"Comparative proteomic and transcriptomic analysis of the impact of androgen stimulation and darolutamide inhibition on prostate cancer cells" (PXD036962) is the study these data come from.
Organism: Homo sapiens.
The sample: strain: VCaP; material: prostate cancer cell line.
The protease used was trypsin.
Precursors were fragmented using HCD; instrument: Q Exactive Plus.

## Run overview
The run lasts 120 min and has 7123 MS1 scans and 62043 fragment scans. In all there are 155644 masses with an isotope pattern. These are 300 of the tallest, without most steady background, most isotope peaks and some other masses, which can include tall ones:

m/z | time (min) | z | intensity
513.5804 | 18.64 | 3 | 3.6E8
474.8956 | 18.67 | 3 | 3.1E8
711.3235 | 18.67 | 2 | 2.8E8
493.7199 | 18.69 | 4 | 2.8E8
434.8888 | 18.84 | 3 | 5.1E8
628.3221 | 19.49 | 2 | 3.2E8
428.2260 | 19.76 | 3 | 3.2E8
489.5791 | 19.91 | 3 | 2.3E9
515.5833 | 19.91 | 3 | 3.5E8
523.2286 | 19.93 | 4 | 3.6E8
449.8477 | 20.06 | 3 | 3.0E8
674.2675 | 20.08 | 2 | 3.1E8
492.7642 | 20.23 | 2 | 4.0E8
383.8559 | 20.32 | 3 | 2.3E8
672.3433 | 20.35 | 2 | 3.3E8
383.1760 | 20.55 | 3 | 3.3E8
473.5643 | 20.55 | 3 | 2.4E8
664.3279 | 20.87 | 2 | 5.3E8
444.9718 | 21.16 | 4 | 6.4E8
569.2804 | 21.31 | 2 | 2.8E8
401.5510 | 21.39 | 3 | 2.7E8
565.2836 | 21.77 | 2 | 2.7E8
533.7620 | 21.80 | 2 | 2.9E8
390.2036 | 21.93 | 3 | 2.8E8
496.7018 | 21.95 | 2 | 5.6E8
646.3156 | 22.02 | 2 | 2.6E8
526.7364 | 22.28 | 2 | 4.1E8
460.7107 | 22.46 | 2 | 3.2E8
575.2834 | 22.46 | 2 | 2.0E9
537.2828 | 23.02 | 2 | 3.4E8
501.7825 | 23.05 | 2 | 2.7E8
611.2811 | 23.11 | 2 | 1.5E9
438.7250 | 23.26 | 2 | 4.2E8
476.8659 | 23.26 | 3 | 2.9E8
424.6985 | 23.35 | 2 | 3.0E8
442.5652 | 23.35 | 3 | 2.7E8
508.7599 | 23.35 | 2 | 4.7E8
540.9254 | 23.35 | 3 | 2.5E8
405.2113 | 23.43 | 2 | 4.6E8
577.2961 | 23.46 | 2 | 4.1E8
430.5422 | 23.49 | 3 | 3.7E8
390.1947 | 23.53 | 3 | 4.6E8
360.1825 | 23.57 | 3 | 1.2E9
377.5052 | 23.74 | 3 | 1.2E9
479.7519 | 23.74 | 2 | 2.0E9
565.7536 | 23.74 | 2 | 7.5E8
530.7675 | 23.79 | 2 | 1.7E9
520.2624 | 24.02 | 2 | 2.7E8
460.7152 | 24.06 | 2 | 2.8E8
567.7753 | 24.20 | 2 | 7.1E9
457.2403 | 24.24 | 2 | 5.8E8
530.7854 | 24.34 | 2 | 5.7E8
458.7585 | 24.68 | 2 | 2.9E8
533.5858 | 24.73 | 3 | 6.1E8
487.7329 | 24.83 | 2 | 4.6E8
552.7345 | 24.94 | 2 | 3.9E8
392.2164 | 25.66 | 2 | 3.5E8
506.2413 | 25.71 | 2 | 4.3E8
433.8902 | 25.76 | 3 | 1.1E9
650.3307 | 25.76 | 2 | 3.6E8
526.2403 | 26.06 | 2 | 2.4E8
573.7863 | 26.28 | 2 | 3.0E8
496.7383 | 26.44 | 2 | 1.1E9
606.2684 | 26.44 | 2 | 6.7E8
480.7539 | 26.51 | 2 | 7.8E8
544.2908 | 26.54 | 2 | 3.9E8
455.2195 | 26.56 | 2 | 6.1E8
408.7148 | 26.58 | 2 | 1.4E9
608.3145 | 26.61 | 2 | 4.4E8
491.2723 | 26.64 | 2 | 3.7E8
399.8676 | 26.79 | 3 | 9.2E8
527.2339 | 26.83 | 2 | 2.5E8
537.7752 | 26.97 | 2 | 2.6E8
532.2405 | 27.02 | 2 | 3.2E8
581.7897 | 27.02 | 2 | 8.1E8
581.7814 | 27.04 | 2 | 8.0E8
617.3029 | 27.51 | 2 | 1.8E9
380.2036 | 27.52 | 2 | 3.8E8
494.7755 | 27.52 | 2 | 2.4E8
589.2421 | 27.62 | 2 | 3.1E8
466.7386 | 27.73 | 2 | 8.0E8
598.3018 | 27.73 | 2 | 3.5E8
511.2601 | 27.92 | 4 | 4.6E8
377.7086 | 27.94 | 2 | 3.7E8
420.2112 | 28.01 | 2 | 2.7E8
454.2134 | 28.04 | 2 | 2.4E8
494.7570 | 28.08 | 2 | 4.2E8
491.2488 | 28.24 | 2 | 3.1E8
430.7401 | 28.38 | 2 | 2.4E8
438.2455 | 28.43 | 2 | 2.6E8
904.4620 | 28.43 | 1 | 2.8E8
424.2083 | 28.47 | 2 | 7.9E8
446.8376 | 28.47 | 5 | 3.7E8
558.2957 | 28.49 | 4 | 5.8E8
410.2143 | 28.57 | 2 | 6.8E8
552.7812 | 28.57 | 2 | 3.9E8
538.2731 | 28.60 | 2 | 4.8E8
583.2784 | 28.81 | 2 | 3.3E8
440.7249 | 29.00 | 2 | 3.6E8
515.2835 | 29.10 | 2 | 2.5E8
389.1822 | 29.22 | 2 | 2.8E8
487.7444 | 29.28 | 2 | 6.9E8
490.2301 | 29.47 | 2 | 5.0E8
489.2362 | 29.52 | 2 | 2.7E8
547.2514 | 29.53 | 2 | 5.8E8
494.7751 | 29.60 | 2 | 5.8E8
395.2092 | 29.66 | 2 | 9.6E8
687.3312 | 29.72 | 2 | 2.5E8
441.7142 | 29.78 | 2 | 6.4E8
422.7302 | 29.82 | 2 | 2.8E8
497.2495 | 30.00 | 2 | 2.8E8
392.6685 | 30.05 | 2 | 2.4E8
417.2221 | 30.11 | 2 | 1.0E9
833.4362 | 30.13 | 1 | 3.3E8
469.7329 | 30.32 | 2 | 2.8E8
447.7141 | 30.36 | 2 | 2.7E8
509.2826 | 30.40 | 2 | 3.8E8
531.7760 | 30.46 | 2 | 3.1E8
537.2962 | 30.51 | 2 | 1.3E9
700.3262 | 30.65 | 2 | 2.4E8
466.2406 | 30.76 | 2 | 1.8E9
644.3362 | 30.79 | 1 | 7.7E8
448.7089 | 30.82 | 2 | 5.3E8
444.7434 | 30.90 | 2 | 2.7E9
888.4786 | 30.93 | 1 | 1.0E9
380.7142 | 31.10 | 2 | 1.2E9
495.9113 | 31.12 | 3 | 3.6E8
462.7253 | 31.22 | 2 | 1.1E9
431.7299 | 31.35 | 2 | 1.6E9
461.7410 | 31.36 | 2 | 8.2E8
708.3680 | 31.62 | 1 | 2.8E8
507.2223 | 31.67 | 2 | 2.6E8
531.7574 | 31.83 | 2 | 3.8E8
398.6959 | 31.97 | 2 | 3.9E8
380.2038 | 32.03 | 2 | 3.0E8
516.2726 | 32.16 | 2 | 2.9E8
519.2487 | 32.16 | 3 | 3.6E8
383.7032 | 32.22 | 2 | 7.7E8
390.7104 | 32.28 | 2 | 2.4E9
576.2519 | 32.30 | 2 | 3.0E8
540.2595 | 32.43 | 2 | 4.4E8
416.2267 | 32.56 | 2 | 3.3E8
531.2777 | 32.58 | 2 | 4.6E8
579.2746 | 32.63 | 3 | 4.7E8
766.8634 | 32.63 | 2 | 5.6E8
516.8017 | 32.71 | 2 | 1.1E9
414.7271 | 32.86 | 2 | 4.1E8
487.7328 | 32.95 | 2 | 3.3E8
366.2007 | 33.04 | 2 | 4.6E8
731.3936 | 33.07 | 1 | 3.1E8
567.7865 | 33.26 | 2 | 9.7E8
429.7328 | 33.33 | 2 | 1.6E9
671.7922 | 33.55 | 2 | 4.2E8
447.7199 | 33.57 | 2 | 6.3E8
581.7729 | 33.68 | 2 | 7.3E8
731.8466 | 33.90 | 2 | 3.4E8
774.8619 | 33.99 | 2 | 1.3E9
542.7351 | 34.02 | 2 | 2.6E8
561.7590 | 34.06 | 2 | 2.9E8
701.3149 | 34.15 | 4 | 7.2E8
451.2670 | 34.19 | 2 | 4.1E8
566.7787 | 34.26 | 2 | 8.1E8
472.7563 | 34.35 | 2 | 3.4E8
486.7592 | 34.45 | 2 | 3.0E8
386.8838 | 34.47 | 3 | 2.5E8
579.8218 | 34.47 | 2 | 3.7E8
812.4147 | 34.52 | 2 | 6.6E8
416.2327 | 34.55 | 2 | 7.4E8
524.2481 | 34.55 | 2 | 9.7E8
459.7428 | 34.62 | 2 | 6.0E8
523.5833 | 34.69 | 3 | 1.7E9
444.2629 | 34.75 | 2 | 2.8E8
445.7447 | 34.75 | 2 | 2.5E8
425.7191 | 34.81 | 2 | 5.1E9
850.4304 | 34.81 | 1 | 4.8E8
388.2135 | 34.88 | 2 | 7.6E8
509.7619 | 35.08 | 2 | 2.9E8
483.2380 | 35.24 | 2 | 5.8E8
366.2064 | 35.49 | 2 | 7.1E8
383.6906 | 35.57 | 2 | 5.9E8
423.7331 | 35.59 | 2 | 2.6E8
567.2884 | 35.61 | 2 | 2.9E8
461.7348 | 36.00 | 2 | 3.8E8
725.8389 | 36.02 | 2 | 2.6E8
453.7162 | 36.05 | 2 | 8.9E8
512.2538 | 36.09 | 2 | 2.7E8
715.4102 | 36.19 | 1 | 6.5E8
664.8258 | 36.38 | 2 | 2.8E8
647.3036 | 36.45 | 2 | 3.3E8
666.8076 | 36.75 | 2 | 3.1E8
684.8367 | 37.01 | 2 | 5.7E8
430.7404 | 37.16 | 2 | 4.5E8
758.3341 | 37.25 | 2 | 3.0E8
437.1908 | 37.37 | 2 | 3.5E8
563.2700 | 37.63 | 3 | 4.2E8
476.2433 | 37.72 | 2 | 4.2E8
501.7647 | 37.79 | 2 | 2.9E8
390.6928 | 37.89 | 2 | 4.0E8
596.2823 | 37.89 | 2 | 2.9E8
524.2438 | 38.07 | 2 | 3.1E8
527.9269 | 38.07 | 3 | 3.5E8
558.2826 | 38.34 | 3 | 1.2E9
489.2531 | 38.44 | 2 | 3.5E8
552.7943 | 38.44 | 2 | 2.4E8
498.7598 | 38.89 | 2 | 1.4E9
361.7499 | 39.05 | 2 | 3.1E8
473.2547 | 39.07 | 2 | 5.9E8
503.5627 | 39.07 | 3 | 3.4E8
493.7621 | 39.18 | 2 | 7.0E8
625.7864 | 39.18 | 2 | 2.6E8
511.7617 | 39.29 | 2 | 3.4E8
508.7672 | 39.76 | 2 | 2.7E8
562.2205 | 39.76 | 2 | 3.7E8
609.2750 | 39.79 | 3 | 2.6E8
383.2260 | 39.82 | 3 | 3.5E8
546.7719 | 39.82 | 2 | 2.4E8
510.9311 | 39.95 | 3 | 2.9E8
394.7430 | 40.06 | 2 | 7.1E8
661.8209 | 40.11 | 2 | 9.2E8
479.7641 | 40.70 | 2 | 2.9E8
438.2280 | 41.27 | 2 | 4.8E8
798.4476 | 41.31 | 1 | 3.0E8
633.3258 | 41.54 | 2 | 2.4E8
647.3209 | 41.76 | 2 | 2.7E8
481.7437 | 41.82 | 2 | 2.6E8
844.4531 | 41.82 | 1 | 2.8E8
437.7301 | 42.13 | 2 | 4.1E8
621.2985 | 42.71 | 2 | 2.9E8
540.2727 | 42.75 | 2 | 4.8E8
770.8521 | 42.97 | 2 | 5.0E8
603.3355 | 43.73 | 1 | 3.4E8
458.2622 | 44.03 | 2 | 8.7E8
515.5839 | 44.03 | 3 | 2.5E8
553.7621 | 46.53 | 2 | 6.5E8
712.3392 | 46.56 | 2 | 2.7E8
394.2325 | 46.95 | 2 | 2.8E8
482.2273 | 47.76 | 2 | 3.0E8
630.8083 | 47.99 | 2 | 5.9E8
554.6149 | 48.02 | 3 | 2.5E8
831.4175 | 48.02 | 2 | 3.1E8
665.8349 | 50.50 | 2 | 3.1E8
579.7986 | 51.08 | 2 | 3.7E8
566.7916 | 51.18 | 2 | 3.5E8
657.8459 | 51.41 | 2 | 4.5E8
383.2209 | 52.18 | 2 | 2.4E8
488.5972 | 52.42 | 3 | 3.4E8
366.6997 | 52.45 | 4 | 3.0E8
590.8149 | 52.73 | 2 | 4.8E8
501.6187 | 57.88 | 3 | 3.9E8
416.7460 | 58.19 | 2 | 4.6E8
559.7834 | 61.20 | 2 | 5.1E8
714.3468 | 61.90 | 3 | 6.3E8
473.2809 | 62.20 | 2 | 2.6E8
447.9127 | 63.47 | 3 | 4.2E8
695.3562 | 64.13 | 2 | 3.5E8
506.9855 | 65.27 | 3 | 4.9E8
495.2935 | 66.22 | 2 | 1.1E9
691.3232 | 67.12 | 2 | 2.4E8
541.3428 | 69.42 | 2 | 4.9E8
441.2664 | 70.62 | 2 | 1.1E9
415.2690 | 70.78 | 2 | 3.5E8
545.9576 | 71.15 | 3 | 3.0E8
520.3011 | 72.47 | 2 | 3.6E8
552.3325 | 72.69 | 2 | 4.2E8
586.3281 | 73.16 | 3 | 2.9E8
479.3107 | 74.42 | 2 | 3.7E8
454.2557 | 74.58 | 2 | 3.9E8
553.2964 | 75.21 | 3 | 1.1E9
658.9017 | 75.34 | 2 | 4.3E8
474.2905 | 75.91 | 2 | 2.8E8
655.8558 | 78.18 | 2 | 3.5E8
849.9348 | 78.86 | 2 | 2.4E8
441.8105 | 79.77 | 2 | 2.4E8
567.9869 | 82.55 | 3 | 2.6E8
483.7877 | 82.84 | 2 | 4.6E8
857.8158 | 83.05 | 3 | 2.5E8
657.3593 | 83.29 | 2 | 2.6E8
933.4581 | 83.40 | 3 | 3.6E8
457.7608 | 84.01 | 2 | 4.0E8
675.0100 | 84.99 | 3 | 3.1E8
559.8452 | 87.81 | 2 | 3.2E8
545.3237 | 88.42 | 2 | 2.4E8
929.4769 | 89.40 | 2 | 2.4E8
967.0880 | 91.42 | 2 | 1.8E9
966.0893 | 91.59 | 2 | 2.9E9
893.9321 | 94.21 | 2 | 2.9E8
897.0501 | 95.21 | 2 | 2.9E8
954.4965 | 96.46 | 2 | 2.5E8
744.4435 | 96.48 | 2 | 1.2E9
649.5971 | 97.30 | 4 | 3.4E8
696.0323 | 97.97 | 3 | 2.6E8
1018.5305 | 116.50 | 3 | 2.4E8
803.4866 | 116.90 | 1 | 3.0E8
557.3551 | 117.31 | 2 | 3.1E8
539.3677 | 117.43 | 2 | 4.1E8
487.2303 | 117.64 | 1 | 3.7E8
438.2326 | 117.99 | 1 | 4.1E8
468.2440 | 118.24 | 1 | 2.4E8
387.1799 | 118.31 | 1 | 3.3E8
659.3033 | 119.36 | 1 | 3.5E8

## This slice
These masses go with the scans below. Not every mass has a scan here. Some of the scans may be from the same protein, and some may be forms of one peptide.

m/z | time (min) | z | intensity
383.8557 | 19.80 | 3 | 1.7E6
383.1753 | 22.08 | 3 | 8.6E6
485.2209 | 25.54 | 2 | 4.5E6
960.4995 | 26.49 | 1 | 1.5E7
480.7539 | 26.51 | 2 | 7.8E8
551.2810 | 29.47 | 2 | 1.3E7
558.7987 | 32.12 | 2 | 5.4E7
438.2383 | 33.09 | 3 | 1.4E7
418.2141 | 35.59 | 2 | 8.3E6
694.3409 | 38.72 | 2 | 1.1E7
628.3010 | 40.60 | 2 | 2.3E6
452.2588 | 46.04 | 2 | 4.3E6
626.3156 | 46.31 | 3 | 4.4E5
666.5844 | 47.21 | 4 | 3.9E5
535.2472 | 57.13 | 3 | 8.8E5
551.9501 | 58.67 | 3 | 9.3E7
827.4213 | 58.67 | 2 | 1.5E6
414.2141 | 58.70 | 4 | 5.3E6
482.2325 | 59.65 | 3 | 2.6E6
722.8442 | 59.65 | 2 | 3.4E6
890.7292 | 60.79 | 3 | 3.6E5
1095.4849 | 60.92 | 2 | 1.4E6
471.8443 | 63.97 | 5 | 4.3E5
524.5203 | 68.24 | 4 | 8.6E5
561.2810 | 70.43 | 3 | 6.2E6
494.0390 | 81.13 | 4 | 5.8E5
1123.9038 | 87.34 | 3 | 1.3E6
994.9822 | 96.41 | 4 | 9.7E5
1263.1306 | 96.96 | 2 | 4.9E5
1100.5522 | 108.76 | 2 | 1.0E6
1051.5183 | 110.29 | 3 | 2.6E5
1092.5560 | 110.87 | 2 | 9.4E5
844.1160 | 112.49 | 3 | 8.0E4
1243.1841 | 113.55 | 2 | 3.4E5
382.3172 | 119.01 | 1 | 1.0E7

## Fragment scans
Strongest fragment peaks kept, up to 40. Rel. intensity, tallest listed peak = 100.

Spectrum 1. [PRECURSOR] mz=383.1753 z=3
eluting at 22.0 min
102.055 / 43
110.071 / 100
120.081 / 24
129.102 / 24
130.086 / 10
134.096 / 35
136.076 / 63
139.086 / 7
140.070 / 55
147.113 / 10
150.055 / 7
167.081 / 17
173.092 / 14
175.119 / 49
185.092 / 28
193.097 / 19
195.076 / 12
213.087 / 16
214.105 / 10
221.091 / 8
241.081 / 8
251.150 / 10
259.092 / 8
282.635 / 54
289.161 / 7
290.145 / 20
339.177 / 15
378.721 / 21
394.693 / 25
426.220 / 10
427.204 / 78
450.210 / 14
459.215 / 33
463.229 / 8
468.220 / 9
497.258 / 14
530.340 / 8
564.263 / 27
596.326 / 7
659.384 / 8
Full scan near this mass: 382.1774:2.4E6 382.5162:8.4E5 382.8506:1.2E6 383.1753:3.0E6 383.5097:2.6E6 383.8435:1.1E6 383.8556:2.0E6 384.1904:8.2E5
Proposed sequence: EEDDEELLR, very likely
Fragment ions: a_1 (102.055), y_1 (175.119), b_2-H2O (241.081), b_2 (259.092), y_4 (530.340), y_5 (659.384)
Probably mixed in: AEGYEVAHGGR, charge 3, m/z 382.52; its peaks: y_3 (289.161), y_4 (426.220), y_5 (497.258), y_6 (596.326)

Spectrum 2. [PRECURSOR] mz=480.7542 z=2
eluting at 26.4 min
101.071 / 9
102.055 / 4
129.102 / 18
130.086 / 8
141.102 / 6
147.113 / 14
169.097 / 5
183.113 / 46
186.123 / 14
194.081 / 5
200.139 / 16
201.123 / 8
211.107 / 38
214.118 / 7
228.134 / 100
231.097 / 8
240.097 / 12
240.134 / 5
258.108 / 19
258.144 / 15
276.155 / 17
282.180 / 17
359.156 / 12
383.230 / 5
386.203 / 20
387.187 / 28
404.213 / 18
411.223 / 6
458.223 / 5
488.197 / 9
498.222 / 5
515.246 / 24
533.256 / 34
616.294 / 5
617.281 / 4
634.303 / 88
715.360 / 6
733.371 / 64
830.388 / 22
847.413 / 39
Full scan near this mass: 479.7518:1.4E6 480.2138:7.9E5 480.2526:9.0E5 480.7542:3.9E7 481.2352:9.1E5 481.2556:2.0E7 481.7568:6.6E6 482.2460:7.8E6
Proposed sequence: LNVTEQEK, near certain
Fragment ions: imm. Q (101.071), imm. E (102.055), y_1-H2O (129.102), y_1-NH3 (130.086), y_1 (147.113), int. VT-H2O (183.113), int. NV-CO (186.123), a_2 (200.139), int. VT (201.123), b_2-NH3 (211.107), int. NV (214.118), b_2 (228.134), int. TE (231.097), int. EQ-H2O (240.097), int. EQ (258.108), y_2-H2O (258.144), y_2 (276.155), int. TEQ (359.156), y_3-H2O (386.203), y_3-NH3 (387.187), y_3 (404.213), b_4-NH3 (411.223), int. VTEQ (458.223), int. TEQE (488.197), y_4-H2O (515.246), y_4 (533.256), y_5-H2O (616.294), y_5-NH3 (617.281), y_5 (634.303), y_6-H2O (715.360), y_6 (733.371), y_7-NH3 (830.388), y_7 (847.413)

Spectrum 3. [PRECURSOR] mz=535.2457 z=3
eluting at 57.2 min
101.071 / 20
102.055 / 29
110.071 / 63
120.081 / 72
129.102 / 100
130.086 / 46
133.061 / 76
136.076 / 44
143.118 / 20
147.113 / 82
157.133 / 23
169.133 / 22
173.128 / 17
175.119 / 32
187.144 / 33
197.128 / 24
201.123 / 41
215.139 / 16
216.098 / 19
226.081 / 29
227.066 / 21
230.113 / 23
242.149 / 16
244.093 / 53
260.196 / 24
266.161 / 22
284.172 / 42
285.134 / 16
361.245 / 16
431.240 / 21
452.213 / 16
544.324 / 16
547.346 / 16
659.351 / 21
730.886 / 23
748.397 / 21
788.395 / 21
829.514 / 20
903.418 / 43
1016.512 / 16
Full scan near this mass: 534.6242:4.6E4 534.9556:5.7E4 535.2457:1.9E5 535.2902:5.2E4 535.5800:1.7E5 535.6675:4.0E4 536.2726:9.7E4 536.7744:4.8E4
Proposed sequence: DQNETLDEDLFHK, near certain
Fragment ions: imm. Q (101.071), imm. E (102.055), imm. H (110.071), imm. F (120.081), y_1-H2O (129.102), y_1-NH3 (130.086), y_1 (147.113), int. TL-CO (187.144), int. TL-H2O (197.128), int. TL (215.139), a_2 (216.098), b_2-H2O (226.081), b_2-NH3 (227.066), b_2 (244.093), y_2-H2O (266.161), y_2 (284.172), int. FH (285.134), y_3 (431.240), y_7++ (452.213), y_4 (544.324), y_5 (659.351), y_6 (788.395), y_7 (903.418), y_8 (1016.512)

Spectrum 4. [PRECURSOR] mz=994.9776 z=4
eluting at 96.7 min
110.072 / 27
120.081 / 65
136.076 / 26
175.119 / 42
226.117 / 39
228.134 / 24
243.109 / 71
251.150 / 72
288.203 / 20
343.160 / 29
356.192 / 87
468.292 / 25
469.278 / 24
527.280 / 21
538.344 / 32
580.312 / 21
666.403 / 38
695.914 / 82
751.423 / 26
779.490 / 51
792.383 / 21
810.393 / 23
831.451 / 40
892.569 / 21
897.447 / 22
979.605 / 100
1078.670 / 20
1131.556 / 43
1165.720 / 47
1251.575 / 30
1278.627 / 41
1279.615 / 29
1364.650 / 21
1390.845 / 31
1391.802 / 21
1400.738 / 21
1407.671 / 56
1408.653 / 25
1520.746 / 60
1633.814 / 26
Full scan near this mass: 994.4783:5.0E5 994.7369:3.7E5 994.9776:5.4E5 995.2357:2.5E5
Proposed sequence: HSLEETFGC[Carbamidomethyl]GYLNDFNTAC[Carbamidomethyl]LQEPQSVSILQHLLR, very likely
Fragment ions: imm. H (110.072), imm. F (120.081), imm. Y (136.076), y_1 (175.119), y_2 (288.203), int. LND (343.160), y_4 (538.344), y_5 (666.403), y_12++ (695.914), y_13-H2O++ (751.423), y_6 (779.490), y_7 (892.569), y_8 (979.605), y_9 (1078.670)

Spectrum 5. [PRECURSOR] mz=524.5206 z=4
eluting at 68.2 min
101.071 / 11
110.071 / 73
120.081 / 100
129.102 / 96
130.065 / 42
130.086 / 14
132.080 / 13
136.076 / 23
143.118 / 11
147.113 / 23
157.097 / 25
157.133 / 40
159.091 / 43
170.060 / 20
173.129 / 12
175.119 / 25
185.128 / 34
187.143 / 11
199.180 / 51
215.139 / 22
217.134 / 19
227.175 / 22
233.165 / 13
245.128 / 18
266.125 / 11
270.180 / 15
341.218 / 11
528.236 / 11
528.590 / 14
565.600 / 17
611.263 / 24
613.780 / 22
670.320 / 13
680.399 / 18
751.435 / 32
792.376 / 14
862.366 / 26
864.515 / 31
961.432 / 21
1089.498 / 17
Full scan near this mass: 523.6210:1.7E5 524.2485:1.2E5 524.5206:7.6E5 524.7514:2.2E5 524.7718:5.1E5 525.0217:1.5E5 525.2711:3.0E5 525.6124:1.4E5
Proposed sequence: GVLLEPFIHQVGGHSSMMR, near certain
Fragment ions: imm. Q (101.071), imm. H (110.071), imm. F (120.081), a_2 (129.102), b_2 (157.097), y_1 (175.119), int. LL-CO (199.180), int. PF-CO (217.134), int. LL (227.175), int. PF (245.128), int. HQ (266.125), b_3 (270.180), y_14+++ (528.590), y_5 (611.263), y_11++ (613.780), y_12++ (670.320), y_14++ (792.376), y_8 (862.366), y_9 (961.432), y_10 (1089.498)

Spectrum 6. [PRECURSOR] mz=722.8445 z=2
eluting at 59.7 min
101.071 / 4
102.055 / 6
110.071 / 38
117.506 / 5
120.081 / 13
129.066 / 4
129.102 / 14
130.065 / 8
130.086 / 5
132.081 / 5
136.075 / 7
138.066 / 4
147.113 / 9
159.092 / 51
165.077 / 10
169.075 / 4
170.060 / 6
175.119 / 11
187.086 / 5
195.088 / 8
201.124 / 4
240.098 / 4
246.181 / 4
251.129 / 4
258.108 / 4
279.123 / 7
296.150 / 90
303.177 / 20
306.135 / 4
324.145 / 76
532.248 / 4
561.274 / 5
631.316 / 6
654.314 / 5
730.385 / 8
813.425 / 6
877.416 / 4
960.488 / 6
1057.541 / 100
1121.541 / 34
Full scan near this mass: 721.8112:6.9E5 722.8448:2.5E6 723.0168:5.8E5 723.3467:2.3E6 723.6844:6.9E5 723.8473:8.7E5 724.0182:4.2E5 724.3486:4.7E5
Proposed sequence: HWPFM[Oxidation]VVNDAGR, near certain
Fragment ions: int. AG-CO (101.071), imm. H (110.071), imm. F (120.081), int. AG (129.066), imm. W (159.092), y_1 (175.119), a_2 (296.150), y_3 (303.177), b_2-H2O (306.135), b_2 (324.145), y_5 (532.248), y_10++ (561.274), y_6 (631.316), y_11++ (654.314), y_7 (730.385), y_8-CH4SO (813.425), y_8 (877.416), y_9-CH4SO (960.488), y_10-CH4SO (1057.541), y_10 (1121.541)

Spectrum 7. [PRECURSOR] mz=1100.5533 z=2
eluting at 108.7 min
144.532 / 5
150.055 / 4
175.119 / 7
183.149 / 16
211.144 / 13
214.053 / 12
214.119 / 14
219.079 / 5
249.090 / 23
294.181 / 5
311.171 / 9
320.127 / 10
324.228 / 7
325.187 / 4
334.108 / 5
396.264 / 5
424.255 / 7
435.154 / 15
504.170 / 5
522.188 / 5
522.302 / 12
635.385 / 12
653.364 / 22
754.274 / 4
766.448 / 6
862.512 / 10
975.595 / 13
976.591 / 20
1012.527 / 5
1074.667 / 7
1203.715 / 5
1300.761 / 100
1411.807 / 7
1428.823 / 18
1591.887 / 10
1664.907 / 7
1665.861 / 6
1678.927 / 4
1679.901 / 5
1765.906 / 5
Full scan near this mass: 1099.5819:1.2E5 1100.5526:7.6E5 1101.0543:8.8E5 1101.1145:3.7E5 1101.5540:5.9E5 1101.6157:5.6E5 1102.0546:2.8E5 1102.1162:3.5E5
Proposed sequence: TM[Oxidation]ADSSYQPEVLNILSFLR, near certain
Fragment ions: y_1 (175.119), int. M[Oxidation]A (219.079), b_2 (249.090), b_3 (320.127), int. M[Oxidation]AD (334.108), b_4 (435.154), b_5-H2O (504.170), b_5 (522.188), y_4 (522.302), y_5 (635.385), b_7-H2O (754.274), y_7 (862.512), y_8 (975.595), y_9 (1074.667), y_10 (1203.715), y_11 (1300.761), y_12-NH3 (1411.807), y_12 (1428.823), y_13 (1591.887), y_14 (1678.927)

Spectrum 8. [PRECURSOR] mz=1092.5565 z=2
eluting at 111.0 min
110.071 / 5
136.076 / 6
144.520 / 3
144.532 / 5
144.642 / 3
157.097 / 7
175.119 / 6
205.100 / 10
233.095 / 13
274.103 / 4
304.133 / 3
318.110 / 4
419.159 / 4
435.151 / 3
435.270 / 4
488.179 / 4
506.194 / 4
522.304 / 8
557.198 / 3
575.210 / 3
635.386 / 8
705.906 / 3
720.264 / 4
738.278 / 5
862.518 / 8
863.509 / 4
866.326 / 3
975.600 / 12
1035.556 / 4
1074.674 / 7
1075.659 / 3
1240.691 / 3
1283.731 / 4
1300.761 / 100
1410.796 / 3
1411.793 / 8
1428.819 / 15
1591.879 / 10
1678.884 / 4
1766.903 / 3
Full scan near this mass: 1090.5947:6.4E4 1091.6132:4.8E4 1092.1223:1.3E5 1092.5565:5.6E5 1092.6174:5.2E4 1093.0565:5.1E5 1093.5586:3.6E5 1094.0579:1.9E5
Compared with scan 7, this peptide measures about 15.99 Da lighter. The peaks in common include scan 7's y_4, y_5, y_7, y_8, y_9, y_11, y_12 and y_13. Shifted by that mass: that scan's b_2 to 233.095, b_3 to 304.133, b_4 to 419.159, b_5 to 506.194.
Proposed sequence: TMADSSYQPEVLNILSFLR, near certain
Fragment ions: imm. Y (136.076), y_1 (175.119), a_2 (205.100), b_2 (233.095), int. ADS (274.103), b_3 (304.133), int. MAD (318.110), b_4 (419.159), y_3 (435.270), b_5-H2O (488.179), b_5 (506.194), y_4 (522.304), b_6-H2O (575.210), y_5 (635.386), y_12-H2O++ (705.906), b_7-H2O (738.278), y_7 (862.518), b_8-H2O (866.326), y_8 (975.600), y_9 (1074.674), y_11-NH3 (1283.731), y_11 (1300.761), y_12-H2O (1410.796), y_12-NH3 (1411.793), y_12 (1428.819), y_13 (1591.879)

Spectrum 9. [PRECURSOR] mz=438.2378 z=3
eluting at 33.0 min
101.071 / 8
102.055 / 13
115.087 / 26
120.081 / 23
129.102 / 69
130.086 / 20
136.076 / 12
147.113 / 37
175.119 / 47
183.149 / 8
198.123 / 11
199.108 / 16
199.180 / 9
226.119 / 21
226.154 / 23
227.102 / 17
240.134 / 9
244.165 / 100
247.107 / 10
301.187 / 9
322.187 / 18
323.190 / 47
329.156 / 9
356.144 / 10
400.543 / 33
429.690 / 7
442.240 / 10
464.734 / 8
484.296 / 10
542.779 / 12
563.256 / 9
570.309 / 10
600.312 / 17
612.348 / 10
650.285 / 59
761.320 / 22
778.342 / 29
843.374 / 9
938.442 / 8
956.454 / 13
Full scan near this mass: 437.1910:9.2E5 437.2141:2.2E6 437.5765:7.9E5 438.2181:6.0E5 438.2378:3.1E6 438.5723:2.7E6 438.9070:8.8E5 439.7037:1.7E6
Proposed sequence: LPEEKEETIPK, very likely or GRDWNVDLIPK, long shot
Fragment ions (first sequence): imm. E (102.055), y_1-H2O (129.102), y_1-NH3 (130.086), y_1 (147.113), a_2 (183.149), y_2-H2O (226.154), y_2 (244.165), int. PEE (356.144), y_10+++ (400.543), y_9-H2O++ (542.779), y_5-NH3 (570.309), y_10++ (600.312), b_8-H2O (938.442), b_8 (956.454)

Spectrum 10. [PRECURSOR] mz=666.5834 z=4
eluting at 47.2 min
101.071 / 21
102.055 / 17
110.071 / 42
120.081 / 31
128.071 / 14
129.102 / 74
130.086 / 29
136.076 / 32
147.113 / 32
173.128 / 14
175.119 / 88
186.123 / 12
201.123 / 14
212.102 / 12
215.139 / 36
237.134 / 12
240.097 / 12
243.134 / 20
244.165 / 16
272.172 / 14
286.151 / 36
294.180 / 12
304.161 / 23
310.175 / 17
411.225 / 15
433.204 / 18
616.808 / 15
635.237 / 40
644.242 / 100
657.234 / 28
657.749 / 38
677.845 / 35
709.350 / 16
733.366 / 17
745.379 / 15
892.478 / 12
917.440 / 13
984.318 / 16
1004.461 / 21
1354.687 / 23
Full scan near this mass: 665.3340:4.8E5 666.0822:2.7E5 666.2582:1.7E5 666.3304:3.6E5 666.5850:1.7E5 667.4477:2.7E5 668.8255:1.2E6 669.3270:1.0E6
Proposed sequence: LEQTVSM[Oxidation]ATTTQPMTQHLHVTYK as its M+2 isotope, toss-up
Fragment ions: imm. Q (101.071), imm. E (102.055), imm. H (110.071), y_1-H2O (129.102), y_1-NH3 (130.086), imm. Y (136.076), y_1 (147.113), a_2 (215.139), b_2 (243.134), y_2 (310.175), y_3 (411.225), y_11++ (677.845), y_12-NH3++ (733.366), y_11 (1354.687)

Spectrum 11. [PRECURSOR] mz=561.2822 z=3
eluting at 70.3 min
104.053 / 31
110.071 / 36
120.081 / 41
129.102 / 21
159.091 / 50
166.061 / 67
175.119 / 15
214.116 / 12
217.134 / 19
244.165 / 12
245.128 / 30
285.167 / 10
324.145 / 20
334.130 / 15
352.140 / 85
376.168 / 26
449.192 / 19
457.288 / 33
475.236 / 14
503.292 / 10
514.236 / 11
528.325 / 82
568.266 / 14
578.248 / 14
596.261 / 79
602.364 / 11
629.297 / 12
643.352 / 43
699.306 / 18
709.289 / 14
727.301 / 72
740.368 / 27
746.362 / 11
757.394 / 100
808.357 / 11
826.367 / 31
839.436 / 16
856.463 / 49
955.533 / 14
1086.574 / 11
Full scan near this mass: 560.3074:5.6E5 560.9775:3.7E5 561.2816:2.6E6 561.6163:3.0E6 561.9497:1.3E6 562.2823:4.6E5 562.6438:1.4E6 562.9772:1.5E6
Proposed sequence: [Formyl]-HWPFMVVNDAGRPK, very likely
Fragment ions: imm. M (104.053), imm. H (110.071), imm. F (120.081), y_1-H2O (129.102), imm. W (159.091), b_1 (166.061), int. VN (214.116), int. PF-CO (217.134), y_2 (244.165), int. PF (245.128), int. AGR (285.167), a_2 (324.145), b_2-H2O (334.130), b_2 (352.140), int. PFM (376.168), b_3 (449.192), y_4 (457.288), int. PFMV (475.236), y_5 (528.325), a_4 (568.266), b_4-H2O (578.248), b_4 (596.261), y_6 (643.352), a_5 (699.306), b_5-H2O (709.289), b_5 (727.301), y_7-NH3 (740.368), y_7 (757.394), b_6-H2O (808.357), b_6 (826.367), y_8-NH3 (839.436), y_8 (856.463), y_9 (955.533), y_10 (1086.574)

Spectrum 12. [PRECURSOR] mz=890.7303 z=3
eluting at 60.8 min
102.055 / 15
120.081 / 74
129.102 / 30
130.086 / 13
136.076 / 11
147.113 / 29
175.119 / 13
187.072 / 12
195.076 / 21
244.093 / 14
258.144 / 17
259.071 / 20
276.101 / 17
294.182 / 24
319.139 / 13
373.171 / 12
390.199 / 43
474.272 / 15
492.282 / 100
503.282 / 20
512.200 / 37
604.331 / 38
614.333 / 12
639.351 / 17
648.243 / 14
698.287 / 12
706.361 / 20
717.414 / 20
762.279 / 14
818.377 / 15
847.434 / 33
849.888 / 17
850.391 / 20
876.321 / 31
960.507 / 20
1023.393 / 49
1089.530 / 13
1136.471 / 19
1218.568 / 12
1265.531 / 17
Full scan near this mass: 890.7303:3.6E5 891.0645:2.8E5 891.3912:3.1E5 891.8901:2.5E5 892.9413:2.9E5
Proposed sequence: RDNM[Oxidation]NDNFLEGEEENELTLNEK as its M+1 isotope, near certain
Fragment ions: imm. E (102.055), imm. F (120.081), y_1-H2O (129.102), y_1-NH3 (130.086), y_1 (147.113), int. EG (187.072), int. EN (244.093), y_2-H2O (258.144), y_3-NH3 (373.171), y_3 (390.199), y_4 (503.282), b_8++ (512.200), y_5 (604.331), b_6-CH4SO (698.287), y_6 (717.414), b_6 (762.279), b_7 (876.321), y_8 (960.507), b_8 (1023.393), y_9 (1089.530), b_9 (1136.471), y_10 (1218.568), b_10 (1265.531)

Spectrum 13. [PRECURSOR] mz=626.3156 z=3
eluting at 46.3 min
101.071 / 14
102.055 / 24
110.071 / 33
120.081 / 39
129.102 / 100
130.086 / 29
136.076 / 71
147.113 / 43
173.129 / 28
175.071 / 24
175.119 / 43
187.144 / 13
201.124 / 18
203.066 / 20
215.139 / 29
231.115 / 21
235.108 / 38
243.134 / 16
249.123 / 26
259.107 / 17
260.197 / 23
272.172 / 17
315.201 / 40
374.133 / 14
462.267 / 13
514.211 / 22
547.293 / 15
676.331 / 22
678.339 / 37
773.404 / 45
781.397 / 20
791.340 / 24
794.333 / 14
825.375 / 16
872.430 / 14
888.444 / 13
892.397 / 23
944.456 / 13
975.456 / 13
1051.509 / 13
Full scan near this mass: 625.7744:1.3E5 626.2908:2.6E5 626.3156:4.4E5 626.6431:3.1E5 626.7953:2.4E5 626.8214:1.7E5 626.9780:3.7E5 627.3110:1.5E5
Proposed sequence: DSLGLKEELTDEDREK, very likely
Fragment ions: imm. E (102.055), y_1-H2O (129.102), y_1-NH3 (130.086), y_1 (147.113), a_2 (175.071), b_2 (203.066), y_4 (547.293), y_5 (676.331), y_13++ (781.397), y_6 (791.340), b_8 (872.430), y_7 (892.397)

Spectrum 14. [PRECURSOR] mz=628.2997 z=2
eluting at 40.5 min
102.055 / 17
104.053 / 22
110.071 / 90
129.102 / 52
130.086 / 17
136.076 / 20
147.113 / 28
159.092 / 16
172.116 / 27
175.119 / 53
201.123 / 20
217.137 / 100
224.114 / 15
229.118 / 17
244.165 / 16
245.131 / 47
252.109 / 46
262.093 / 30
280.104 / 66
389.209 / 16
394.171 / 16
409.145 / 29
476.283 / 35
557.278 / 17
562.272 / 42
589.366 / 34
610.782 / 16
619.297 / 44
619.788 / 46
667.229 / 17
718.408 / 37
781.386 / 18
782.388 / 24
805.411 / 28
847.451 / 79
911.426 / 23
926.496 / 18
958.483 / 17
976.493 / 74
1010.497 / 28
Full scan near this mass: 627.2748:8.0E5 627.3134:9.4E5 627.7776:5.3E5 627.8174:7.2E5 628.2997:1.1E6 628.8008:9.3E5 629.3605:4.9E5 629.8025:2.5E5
Proposed sequence: [Formyl]-NHEEEISTLR, very likely
Fragment ions: imm. E (102.055), imm. H (110.071), y_1 (175.119), int. IS (201.123), a_2 (252.109), b_2-H2O (262.093), b_2 (280.104), b_3 (409.145), y_4 (476.283), y_9++ (557.278), y_5 (589.366), p-H2O++ (619.297), p-NH3++ (619.788), b_5 (667.229), y_6 (718.408), y_7 (847.451), y_8-H2O (958.483), y_8 (976.493)

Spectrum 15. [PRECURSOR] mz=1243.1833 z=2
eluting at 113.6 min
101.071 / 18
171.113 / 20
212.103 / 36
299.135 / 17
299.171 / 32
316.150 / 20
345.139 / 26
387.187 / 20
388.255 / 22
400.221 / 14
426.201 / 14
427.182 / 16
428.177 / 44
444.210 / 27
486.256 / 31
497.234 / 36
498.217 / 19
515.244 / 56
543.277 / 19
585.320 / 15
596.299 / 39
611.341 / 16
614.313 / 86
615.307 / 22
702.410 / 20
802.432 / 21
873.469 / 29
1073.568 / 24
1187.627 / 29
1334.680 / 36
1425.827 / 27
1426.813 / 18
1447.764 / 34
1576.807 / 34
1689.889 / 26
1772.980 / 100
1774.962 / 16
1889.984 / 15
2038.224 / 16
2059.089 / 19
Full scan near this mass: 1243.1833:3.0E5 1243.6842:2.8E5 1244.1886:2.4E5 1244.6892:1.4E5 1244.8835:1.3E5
Proposed sequence: AVQTDVVPYSPAISELIQSVLQK, very likely
Fragment ions: imm. Q (101.071), b_2 (171.113), b_3 (299.171), int. TDV (316.150), int. QTD (345.139), y_3 (388.255), b_4 (400.221), int. VQTD (444.210), b_5-H2O (497.234), b_5-NH3 (498.217), b_5 (515.244), b_6-H2O (596.299), int. PAISEL (611.341), b_6 (614.313), y_6 (702.410), y_13 (1425.827), y_16 (1772.980)

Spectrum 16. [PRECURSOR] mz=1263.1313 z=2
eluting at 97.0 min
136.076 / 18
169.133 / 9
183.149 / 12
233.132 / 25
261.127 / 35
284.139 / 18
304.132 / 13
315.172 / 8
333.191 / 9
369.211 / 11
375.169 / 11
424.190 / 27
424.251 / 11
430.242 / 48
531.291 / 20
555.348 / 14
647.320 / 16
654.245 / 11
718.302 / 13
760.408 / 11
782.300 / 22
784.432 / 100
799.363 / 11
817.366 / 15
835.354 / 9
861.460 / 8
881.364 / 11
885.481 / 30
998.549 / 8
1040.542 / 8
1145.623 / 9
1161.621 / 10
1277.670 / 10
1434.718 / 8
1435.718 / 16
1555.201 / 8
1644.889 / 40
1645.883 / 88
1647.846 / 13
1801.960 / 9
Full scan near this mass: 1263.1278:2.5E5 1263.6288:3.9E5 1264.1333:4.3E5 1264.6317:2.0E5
Proposed sequence: M[Oxidation]LYDDAGVPISAMFITPGVTPWK, near certain
Fragment ions: imm. Y (136.076), a_2 (233.132), b_2 (261.127), int. PW (284.139), y_2 (333.191), int. PISA (369.211), b_3 (424.190), y_3 (430.242), y_4 (531.291), int. PISAMF (647.320), b_5 (654.245), b_7-CH4SO (718.302), b_7 (782.300), y_7 (784.432), b_8-CH4SO (817.366), b_8 (881.364), y_8 (885.481), y_9 (998.549), y_10 (1145.623), y_13 (1434.718), y_15 (1644.889)

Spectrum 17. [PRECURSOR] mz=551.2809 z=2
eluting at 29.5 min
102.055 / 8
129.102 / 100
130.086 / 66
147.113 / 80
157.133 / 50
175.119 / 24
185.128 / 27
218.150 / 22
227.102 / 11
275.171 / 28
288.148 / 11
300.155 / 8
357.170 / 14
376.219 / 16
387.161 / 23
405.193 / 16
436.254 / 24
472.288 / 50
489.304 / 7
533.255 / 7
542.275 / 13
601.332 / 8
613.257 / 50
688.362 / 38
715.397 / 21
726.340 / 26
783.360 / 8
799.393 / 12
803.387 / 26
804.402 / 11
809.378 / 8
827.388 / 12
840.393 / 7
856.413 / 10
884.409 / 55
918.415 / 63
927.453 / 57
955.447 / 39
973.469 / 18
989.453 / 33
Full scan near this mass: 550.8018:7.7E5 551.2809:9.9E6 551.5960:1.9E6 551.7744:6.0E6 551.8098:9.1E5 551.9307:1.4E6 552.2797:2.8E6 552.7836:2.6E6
Proposed sequence: QVEQGPSTGAK, near certain
Fragment ions: imm. E (102.055), y_1-H2O (129.102), y_1-NH3 (130.086), y_1 (147.113), y_2 (218.150), y_3 (275.171), y_4 (376.219), p-H2O++ (542.275), b_7 (726.340), a_8 (799.393), b_8-H2O (809.378), b_8 (827.388), y_9-H2O (856.413), b_9 (884.409), a_10 (927.453), b_10 (955.447)

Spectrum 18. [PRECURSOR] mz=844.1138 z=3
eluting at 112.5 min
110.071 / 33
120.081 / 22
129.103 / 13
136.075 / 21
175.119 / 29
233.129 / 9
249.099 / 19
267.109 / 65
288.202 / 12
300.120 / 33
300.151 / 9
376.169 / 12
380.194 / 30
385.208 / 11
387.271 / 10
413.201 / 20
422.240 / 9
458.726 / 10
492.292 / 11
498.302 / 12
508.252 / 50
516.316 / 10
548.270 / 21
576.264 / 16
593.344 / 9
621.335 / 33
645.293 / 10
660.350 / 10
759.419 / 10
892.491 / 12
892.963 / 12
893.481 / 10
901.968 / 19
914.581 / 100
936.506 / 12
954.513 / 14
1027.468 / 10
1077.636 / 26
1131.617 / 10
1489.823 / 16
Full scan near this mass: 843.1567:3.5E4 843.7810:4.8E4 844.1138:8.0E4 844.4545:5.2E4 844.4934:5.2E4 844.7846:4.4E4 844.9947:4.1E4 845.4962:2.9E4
Proposed sequence: unassigned

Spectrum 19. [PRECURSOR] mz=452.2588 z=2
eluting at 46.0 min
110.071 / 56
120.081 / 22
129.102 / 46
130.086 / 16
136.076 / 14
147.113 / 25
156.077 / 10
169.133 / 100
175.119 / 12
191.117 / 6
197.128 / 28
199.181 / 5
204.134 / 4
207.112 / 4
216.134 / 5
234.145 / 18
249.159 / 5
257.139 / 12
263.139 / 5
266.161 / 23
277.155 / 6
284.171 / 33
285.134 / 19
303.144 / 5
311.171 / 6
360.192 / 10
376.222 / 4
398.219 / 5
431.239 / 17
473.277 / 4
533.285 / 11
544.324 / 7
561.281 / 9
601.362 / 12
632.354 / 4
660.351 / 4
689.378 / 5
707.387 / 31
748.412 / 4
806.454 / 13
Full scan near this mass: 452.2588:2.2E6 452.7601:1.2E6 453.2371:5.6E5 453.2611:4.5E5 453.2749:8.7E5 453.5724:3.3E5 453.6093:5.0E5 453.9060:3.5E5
Proposed sequence: PVYLFHK, near certain
Fragment ions: imm. H (110.071), imm. F (120.081), y_1-H2O (129.102), y_1-NH3 (130.086), imm. Y (136.076), y_1 (147.113), a_2 (169.133), b_2 (197.128), int. YL-CO (249.159), int. FH-CO (257.139), int. VY (263.139), y_2-H2O (266.161), int. YL (277.155), y_2 (284.171), int. FH (285.134), b_3 (360.192), int. VYL (376.222), int. LFH (398.219), y_3 (431.239), b_4 (473.277), y_4 (544.324), int. YLFH (561.281), y_5 (707.387), y_6 (806.454)

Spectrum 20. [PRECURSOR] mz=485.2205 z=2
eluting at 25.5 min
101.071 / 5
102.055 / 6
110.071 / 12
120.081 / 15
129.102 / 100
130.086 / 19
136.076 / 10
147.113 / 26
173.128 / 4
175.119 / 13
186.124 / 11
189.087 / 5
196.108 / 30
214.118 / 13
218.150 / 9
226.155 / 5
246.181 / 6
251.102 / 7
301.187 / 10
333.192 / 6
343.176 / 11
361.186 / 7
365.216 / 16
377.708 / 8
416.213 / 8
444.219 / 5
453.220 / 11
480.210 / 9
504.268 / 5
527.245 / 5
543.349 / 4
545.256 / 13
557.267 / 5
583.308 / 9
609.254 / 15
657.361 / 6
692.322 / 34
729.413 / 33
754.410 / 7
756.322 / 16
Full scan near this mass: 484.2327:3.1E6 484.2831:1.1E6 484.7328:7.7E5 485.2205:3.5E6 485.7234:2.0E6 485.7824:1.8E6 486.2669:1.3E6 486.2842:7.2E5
Proposed sequence: [Formyl]-GKFEDM[Oxidation]AK, very likely
Fragment ions: imm. E (102.055), imm. F (120.081), y_1-H2O (129.102), y_1-NH3 (130.086), y_1 (147.113), a_2 (186.124), b_2-H2O (196.108), b_2 (214.118), y_2 (218.150), y_3-CH4SO (301.187), a_3 (333.192), b_3-H2O (343.176), b_3 (361.186), y_4-CH4SO (416.213), p-CH4SO++ (453.220), y_4 (480.210), y_5-CH4SO (545.256), y_5 (609.254), y_6-CH4SO (692.322), y_6 (756.322)

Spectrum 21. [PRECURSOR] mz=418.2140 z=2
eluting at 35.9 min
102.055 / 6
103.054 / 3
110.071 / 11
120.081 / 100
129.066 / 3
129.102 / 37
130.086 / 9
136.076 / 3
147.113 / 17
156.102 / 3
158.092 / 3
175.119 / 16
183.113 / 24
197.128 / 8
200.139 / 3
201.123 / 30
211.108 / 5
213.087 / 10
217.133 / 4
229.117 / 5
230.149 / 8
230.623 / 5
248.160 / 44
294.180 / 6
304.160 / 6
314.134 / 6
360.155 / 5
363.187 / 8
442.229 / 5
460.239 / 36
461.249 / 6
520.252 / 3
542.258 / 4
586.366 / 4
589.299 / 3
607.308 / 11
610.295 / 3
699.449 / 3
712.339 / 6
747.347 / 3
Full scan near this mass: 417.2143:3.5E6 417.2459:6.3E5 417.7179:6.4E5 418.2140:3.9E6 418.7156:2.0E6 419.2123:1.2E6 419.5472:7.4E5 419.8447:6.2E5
Proposed sequence: EVFPDTK, near certain
Fragment ions: a_1 (102.055), imm. F (120.081), y_1-H2O (129.102), y_1-NH3 (130.086), y_1 (147.113), a_2 (201.123), b_2-H2O (211.108), int. PD (213.087), b_2 (229.117), y_2-H2O (230.149), y_4++ (230.623), y_2 (248.160), y_5++ (304.160), int. PDT (314.134), int. FPD (360.155), y_3 (363.187), y_4-H2O (442.229), y_4 (460.239), y_5-H2O (589.299), y_5 (607.308)

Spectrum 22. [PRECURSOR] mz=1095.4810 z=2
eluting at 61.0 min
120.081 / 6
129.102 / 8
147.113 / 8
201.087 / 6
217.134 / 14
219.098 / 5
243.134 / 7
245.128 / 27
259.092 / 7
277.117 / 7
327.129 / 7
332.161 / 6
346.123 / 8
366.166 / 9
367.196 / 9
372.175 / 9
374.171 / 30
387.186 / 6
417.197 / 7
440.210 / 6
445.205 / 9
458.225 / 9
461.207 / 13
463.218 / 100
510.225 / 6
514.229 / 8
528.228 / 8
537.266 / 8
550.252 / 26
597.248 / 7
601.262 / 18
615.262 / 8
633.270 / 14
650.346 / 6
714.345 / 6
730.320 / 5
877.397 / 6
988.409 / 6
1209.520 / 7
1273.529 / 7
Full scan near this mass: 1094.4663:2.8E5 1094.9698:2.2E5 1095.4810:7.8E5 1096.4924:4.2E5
Proposed sequence: ADTGLDDDIENEADISM[Oxidation]YGK as its M+2 isotope, likely or ADTGLDDDIEN[Deamidated]EADISM[Oxidation]YGK as its M+1 isotope, long shot
Fragment ions (first sequence): y_1-H2O (129.102), y_1 (147.113), b_4-H2O (327.129), y_3 (367.196), b_5-H2O (440.210), b_5 (458.225), y_4 (514.229), y_5-CH4SO (537.266), y_5 (601.262), y_6-CH4SO (650.346), y_6 (714.345)

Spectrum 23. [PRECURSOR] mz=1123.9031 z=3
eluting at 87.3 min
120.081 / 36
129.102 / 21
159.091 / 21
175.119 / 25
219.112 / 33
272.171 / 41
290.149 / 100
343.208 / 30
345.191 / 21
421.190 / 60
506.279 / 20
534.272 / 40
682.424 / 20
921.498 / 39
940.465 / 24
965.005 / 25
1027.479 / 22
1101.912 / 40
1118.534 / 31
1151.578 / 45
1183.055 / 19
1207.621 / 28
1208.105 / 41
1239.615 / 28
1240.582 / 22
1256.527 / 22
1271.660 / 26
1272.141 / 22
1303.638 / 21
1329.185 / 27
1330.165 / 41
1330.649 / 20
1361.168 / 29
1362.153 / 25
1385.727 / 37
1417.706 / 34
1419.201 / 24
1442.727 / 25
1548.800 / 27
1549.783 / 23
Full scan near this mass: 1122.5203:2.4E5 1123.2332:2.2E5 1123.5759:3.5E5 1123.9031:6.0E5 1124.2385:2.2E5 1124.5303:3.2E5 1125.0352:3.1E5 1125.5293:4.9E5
Proposed sequence: none found

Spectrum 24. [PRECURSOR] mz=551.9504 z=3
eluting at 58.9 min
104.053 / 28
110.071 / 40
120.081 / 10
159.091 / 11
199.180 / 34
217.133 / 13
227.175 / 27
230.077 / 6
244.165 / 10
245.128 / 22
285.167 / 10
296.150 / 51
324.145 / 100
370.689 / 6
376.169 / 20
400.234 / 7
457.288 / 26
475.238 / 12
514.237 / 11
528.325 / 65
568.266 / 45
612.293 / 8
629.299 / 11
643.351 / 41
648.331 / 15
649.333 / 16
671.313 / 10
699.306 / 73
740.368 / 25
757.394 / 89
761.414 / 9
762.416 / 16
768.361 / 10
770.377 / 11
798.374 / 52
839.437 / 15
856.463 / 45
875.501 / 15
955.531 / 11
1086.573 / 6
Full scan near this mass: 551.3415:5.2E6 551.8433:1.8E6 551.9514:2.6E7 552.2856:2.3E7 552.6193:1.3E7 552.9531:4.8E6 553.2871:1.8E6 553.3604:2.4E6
Against scan 11, the neutral mass is about 28.00 Da lighter. The peaks in common include scan 11's y_2, y_4, y_5, y_6, y_7, y_8, y_9 and y_10. Moved by the same mass: scan 11's b_2 to 324.145, b_4 to 568.266, b_5 to 699.306, b_6 to 798.374.
Proposed sequence: HWPFMVVNDAGRPK, near certain
Fragment ions: imm. M (104.053), imm. H (110.071), imm. F (120.081), imm. W (159.091), int. PF-CO (217.133), int. ND (230.077), y_2 (244.165), int. PF (245.128), int. AGR (285.167), a_2 (296.150), b_2 (324.145), y_7-NH3++ (370.689), int. PFM (376.169), y_4 (457.288), int. PFMV (475.238), y_5 (528.325), b_4 (568.266), y_6 (643.351), a_5 (671.313), b_5 (699.306), y_7-NH3 (740.368), y_7 (757.394), a_6 (770.377), b_6 (798.374), y_8-NH3 (839.437), y_8 (856.463), y_9 (955.531), y_10 (1086.573)

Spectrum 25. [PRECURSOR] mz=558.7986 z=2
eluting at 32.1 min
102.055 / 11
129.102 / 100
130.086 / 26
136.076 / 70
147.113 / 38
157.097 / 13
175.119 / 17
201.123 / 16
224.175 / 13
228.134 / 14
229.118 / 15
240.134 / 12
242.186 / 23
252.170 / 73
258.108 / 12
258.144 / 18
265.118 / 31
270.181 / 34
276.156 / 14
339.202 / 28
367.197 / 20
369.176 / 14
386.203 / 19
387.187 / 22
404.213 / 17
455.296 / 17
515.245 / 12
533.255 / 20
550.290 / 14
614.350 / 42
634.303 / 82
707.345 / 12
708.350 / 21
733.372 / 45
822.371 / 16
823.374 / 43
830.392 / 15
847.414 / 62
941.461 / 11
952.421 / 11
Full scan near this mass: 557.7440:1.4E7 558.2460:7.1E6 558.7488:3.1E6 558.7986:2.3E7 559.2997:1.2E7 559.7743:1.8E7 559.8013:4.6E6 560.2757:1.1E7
Against scan 2, this peptide measures about 156.09 Da heavier. Recurring here: that scan's y_1, y_2, y_3, y_4, y_5, y_6 and y_7.
Proposed sequence: [Formyl]-KLNVTEQEK, very likely
Fragment ions: imm. E (102.055), a_1 (129.102), y_1-NH3 (130.086), y_1 (147.113), b_1 (157.097), int. VT (201.123), int. LN (228.134), a_2 (242.186), b_2-H2O (252.170), int. EQ (258.108), y_2-H2O (258.144), b_2 (270.181), y_2 (276.156), y_3-H2O (386.203), y_3-NH3 (387.187), y_3 (404.213), y_4-H2O (515.245), y_4 (533.255), p-NH3++ (550.290), y_5 (634.303), y_6 (733.372), y_7-NH3 (830.392), y_7 (847.414)

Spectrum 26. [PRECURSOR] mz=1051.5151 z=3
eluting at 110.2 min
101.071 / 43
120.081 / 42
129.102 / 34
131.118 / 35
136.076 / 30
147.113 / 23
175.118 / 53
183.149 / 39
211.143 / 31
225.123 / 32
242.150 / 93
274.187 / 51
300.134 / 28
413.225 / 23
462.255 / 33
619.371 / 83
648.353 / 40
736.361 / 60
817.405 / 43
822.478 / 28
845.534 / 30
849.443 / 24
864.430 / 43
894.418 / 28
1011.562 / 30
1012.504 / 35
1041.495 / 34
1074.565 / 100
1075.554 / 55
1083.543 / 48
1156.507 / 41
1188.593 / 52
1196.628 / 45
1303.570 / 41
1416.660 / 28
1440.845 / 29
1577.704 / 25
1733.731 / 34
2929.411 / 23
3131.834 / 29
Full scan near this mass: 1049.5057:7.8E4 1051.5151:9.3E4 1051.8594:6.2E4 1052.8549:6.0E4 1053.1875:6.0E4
Proposed sequence: no confident match

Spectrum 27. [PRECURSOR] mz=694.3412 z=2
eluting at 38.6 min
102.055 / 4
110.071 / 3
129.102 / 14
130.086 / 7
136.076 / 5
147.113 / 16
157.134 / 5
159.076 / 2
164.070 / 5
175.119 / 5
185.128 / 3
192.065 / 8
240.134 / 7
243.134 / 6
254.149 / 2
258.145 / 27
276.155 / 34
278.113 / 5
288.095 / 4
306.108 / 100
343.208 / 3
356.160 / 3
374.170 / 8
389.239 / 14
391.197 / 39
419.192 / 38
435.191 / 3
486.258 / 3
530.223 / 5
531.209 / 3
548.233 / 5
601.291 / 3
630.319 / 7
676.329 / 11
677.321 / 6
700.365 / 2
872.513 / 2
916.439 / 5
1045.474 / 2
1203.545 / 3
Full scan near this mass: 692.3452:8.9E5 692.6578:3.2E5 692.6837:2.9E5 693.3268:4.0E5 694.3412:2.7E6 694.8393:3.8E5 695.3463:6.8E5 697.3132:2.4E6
Proposed sequence: ALSAESEVEEPAR, very likely
Fragment ions: imm. E (102.055), a_2 (157.134), y_1 (175.119), b_2 (185.128), b_3-H2O (254.149), y_3 (343.208), y_5 (601.291), y_6 (700.365), b_9 (916.439), b_10 (1045.474), y_11 (1203.545)

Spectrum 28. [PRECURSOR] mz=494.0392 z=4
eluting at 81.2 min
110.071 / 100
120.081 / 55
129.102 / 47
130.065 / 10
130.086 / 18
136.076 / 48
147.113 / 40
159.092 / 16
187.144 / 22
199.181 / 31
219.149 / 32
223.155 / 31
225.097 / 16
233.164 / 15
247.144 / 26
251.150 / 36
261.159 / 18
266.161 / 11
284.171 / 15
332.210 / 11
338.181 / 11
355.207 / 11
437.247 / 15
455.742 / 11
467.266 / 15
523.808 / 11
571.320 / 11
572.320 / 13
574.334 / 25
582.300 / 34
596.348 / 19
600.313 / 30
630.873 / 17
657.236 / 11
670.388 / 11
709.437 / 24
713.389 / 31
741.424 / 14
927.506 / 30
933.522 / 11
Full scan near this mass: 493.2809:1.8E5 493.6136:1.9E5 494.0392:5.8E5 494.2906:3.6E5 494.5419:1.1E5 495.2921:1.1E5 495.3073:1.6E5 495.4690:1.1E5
Proposed sequence: HIVSYLLTLSHLAAVAHK, near certain
Fragment ions: imm. H (110.071), y_1-H2O (129.102), y_1-NH3 (130.086), imm. Y (136.076), y_1 (147.113), a_2 (223.155), int. SH (225.097), b_2 (251.150), y_2-H2O (266.161), y_2 (284.171), b_3-H2O (332.210), y_3-NH3 (338.181), y_3 (355.207), b_4 (437.247), y_9++ (467.266), y_10++ (523.808), a_5 (572.320), y_11++ (574.334), b_5-H2O (582.300), y_6 (596.348), b_5 (600.313), y_12++ (630.873), y_7 (709.437), b_6 (713.389), y_9 (933.522)

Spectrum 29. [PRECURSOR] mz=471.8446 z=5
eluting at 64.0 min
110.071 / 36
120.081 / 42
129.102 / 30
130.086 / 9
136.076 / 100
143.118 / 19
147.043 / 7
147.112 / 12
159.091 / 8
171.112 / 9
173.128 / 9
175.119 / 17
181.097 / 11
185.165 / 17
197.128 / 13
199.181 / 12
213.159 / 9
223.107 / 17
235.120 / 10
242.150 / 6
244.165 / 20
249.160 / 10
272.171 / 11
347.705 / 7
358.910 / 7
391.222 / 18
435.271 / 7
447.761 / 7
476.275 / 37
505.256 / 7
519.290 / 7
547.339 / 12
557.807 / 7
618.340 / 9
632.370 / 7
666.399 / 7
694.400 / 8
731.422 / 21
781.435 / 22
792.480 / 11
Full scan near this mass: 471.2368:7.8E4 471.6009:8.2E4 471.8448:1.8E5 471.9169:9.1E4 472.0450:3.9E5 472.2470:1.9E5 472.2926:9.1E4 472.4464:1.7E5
Proposed sequence: YQLGSSFHSHLSELHIFQPK, toss-up
Fragment ions: imm. H (110.071), imm. F (120.081), y_1-H2O (129.102), y_1-NH3 (130.086), imm. Y (136.076), y_1 (147.112), y_2 (244.165), y_4 (519.290), y_5 (632.370)

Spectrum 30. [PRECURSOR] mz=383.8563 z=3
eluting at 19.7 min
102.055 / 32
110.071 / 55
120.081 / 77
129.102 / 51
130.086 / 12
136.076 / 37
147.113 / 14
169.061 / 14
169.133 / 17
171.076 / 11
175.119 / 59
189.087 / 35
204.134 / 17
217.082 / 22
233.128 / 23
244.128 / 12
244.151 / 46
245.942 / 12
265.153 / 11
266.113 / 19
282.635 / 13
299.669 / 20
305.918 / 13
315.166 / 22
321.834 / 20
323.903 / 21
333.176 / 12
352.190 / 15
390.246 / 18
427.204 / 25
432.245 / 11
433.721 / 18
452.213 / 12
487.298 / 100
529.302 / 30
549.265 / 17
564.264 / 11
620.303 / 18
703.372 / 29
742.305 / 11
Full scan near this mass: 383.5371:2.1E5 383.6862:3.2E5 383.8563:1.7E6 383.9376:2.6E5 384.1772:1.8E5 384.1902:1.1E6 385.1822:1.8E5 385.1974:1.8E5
Proposed sequence: EGPYSEPSKR, near certain
Fragment ions: a_1 (102.055), imm. Y (136.076), b_2-H2O (169.061), y_1 (175.119), int. SE-CO (189.087), int. SE (217.082), y_4++ (244.151), b_3-H2O (266.113), y_5-H2O++ (299.669), y_8+++ (321.834), y_6++ (352.190), y_3 (390.246), y_7++ (433.721), y_4 (487.298), y_6 (703.372), b_7-H2O (742.305)

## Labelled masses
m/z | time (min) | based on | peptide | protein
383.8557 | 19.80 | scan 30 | EGPYSEPSKR | PALM2AKAP2
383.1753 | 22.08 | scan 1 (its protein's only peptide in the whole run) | EEDDEELLR | ABLIM1 (rests on one peptide)
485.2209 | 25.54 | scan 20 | [Formyl]-GKFEDM[Oxidation]AK | HMGB1 (or a close relative)
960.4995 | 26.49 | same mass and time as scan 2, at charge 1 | LNVTEQEK | ENO1
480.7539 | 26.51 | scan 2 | LNVTEQEK | ENO1
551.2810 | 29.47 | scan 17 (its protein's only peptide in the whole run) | QVEQGPSTGAK | PRR23D1 (rests on one peptide)
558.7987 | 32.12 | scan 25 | [Formyl]-KLNVTEQEK | ENO1
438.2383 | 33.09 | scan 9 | LPEEKEETIPK | HEATR1
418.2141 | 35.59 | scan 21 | EVFPDTK | SMPDL3B
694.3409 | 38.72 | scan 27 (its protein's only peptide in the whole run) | ALSAESEVEEPAR | ZNF513 (rests on one peptide)
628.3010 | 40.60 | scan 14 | [Formyl]-NHEEEISTLR | KRT19 (or a close relative)
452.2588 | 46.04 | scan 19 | PVYLFHK | MEPCE
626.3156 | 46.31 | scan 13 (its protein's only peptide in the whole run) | DSLGLKEELTDEDREK | KIZ (rests on one peptide)
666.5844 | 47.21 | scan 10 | LEQTVSM[Oxidation]ATTTQPMTQHLHVTYK as its M+2 isotope (uncertain) | THAP4, if the peptide is right
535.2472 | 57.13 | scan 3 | DQNETLDEDLFHK | FERMT1
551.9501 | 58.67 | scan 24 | HWPFMVVNDAGRPK | HSPA8
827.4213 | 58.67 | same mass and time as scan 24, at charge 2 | HWPFMVVNDAGRPK | HSPA8
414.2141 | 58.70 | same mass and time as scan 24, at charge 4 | HWPFMVVNDAGRPK | HSPA8
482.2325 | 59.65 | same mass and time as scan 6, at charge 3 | HWPFM[Oxidation]VVNDAGR | HSPA8
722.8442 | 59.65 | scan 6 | HWPFM[Oxidation]VVNDAGR | HSPA8
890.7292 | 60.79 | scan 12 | RDNM[Oxidation]NDNFLEGEEENELTLNEK as its M+1 isotope | CHGB
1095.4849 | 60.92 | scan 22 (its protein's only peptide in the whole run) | ADTGLDDDIENEADISM[Oxidation]YGK as its M+2 isotope (uncertain) | KIF20A (rests on one peptide)
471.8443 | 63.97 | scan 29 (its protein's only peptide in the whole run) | YQLGSSFHSHLSELHIFQPK (uncertain) | ZNF525, if the peptide is right (rests on one peptide)
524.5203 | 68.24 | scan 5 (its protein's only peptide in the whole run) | GVLLEPFIHQVGGHSSMMR | IP6K1 (rests on one peptide)
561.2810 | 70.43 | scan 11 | [Formyl]-HWPFMVVNDAGRPK | HSPA8
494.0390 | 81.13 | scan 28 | HIVSYLLTLSHLAAVAHK | RARS2
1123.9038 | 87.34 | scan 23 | unassigned | -
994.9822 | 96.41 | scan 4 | HSLEETFGC[Carbamidomethyl]GYLNDFNTAC[Carbamidomethyl]LQEPQSVSILQHLLR | RARS2
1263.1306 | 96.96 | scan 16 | M[Oxidation]LYDDAGVPISAMFITPGVTPWK | SMPDL3B
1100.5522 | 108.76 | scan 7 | TM[Oxidation]ADSSYQPEVLNILSFLR | FERMT1
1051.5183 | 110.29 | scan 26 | unassigned | -
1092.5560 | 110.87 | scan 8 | TMADSSYQPEVLNILSFLR | FERMT1
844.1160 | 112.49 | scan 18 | unassigned | -
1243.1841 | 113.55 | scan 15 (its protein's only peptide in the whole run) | AVQTDVVPYSPAISELIQSVLQK | SYBU (rests on one peptide)
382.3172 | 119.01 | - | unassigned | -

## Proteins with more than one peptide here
- Scans 2 and 25: 2 peptides of Alpha-enolase (ENO1, P06733). These scans cover residues 81-89 of its 434 residues.
- Scans 3, 7 and 8: 2 peptides of Fermitin family homolog 1 (FERMT1, Q9BQL6). These scans cover residues 476-494 and 659-671 of its 677 residues.
- Scans 4 and 28: 2 peptides of Probable arginine--tRNA ligase, mitochondrial (RARS2, Q5T160). These scans cover residues 471-504 and 520-537 of its 578 residues.
- Scans 6, 11 and 24: 2 peptides of Heat shock cognate 71 kDa protein (HSPA8, P11142). These scans cover residues 89-102 of its 646 residues.
- Scans 16 and 21: 2 peptides of Acid sphingomyelinase-like phosphodiesterase 3b (SMPDL3B, Q92485). These scans cover residues 121-127 and 285-307 of its 455 residues.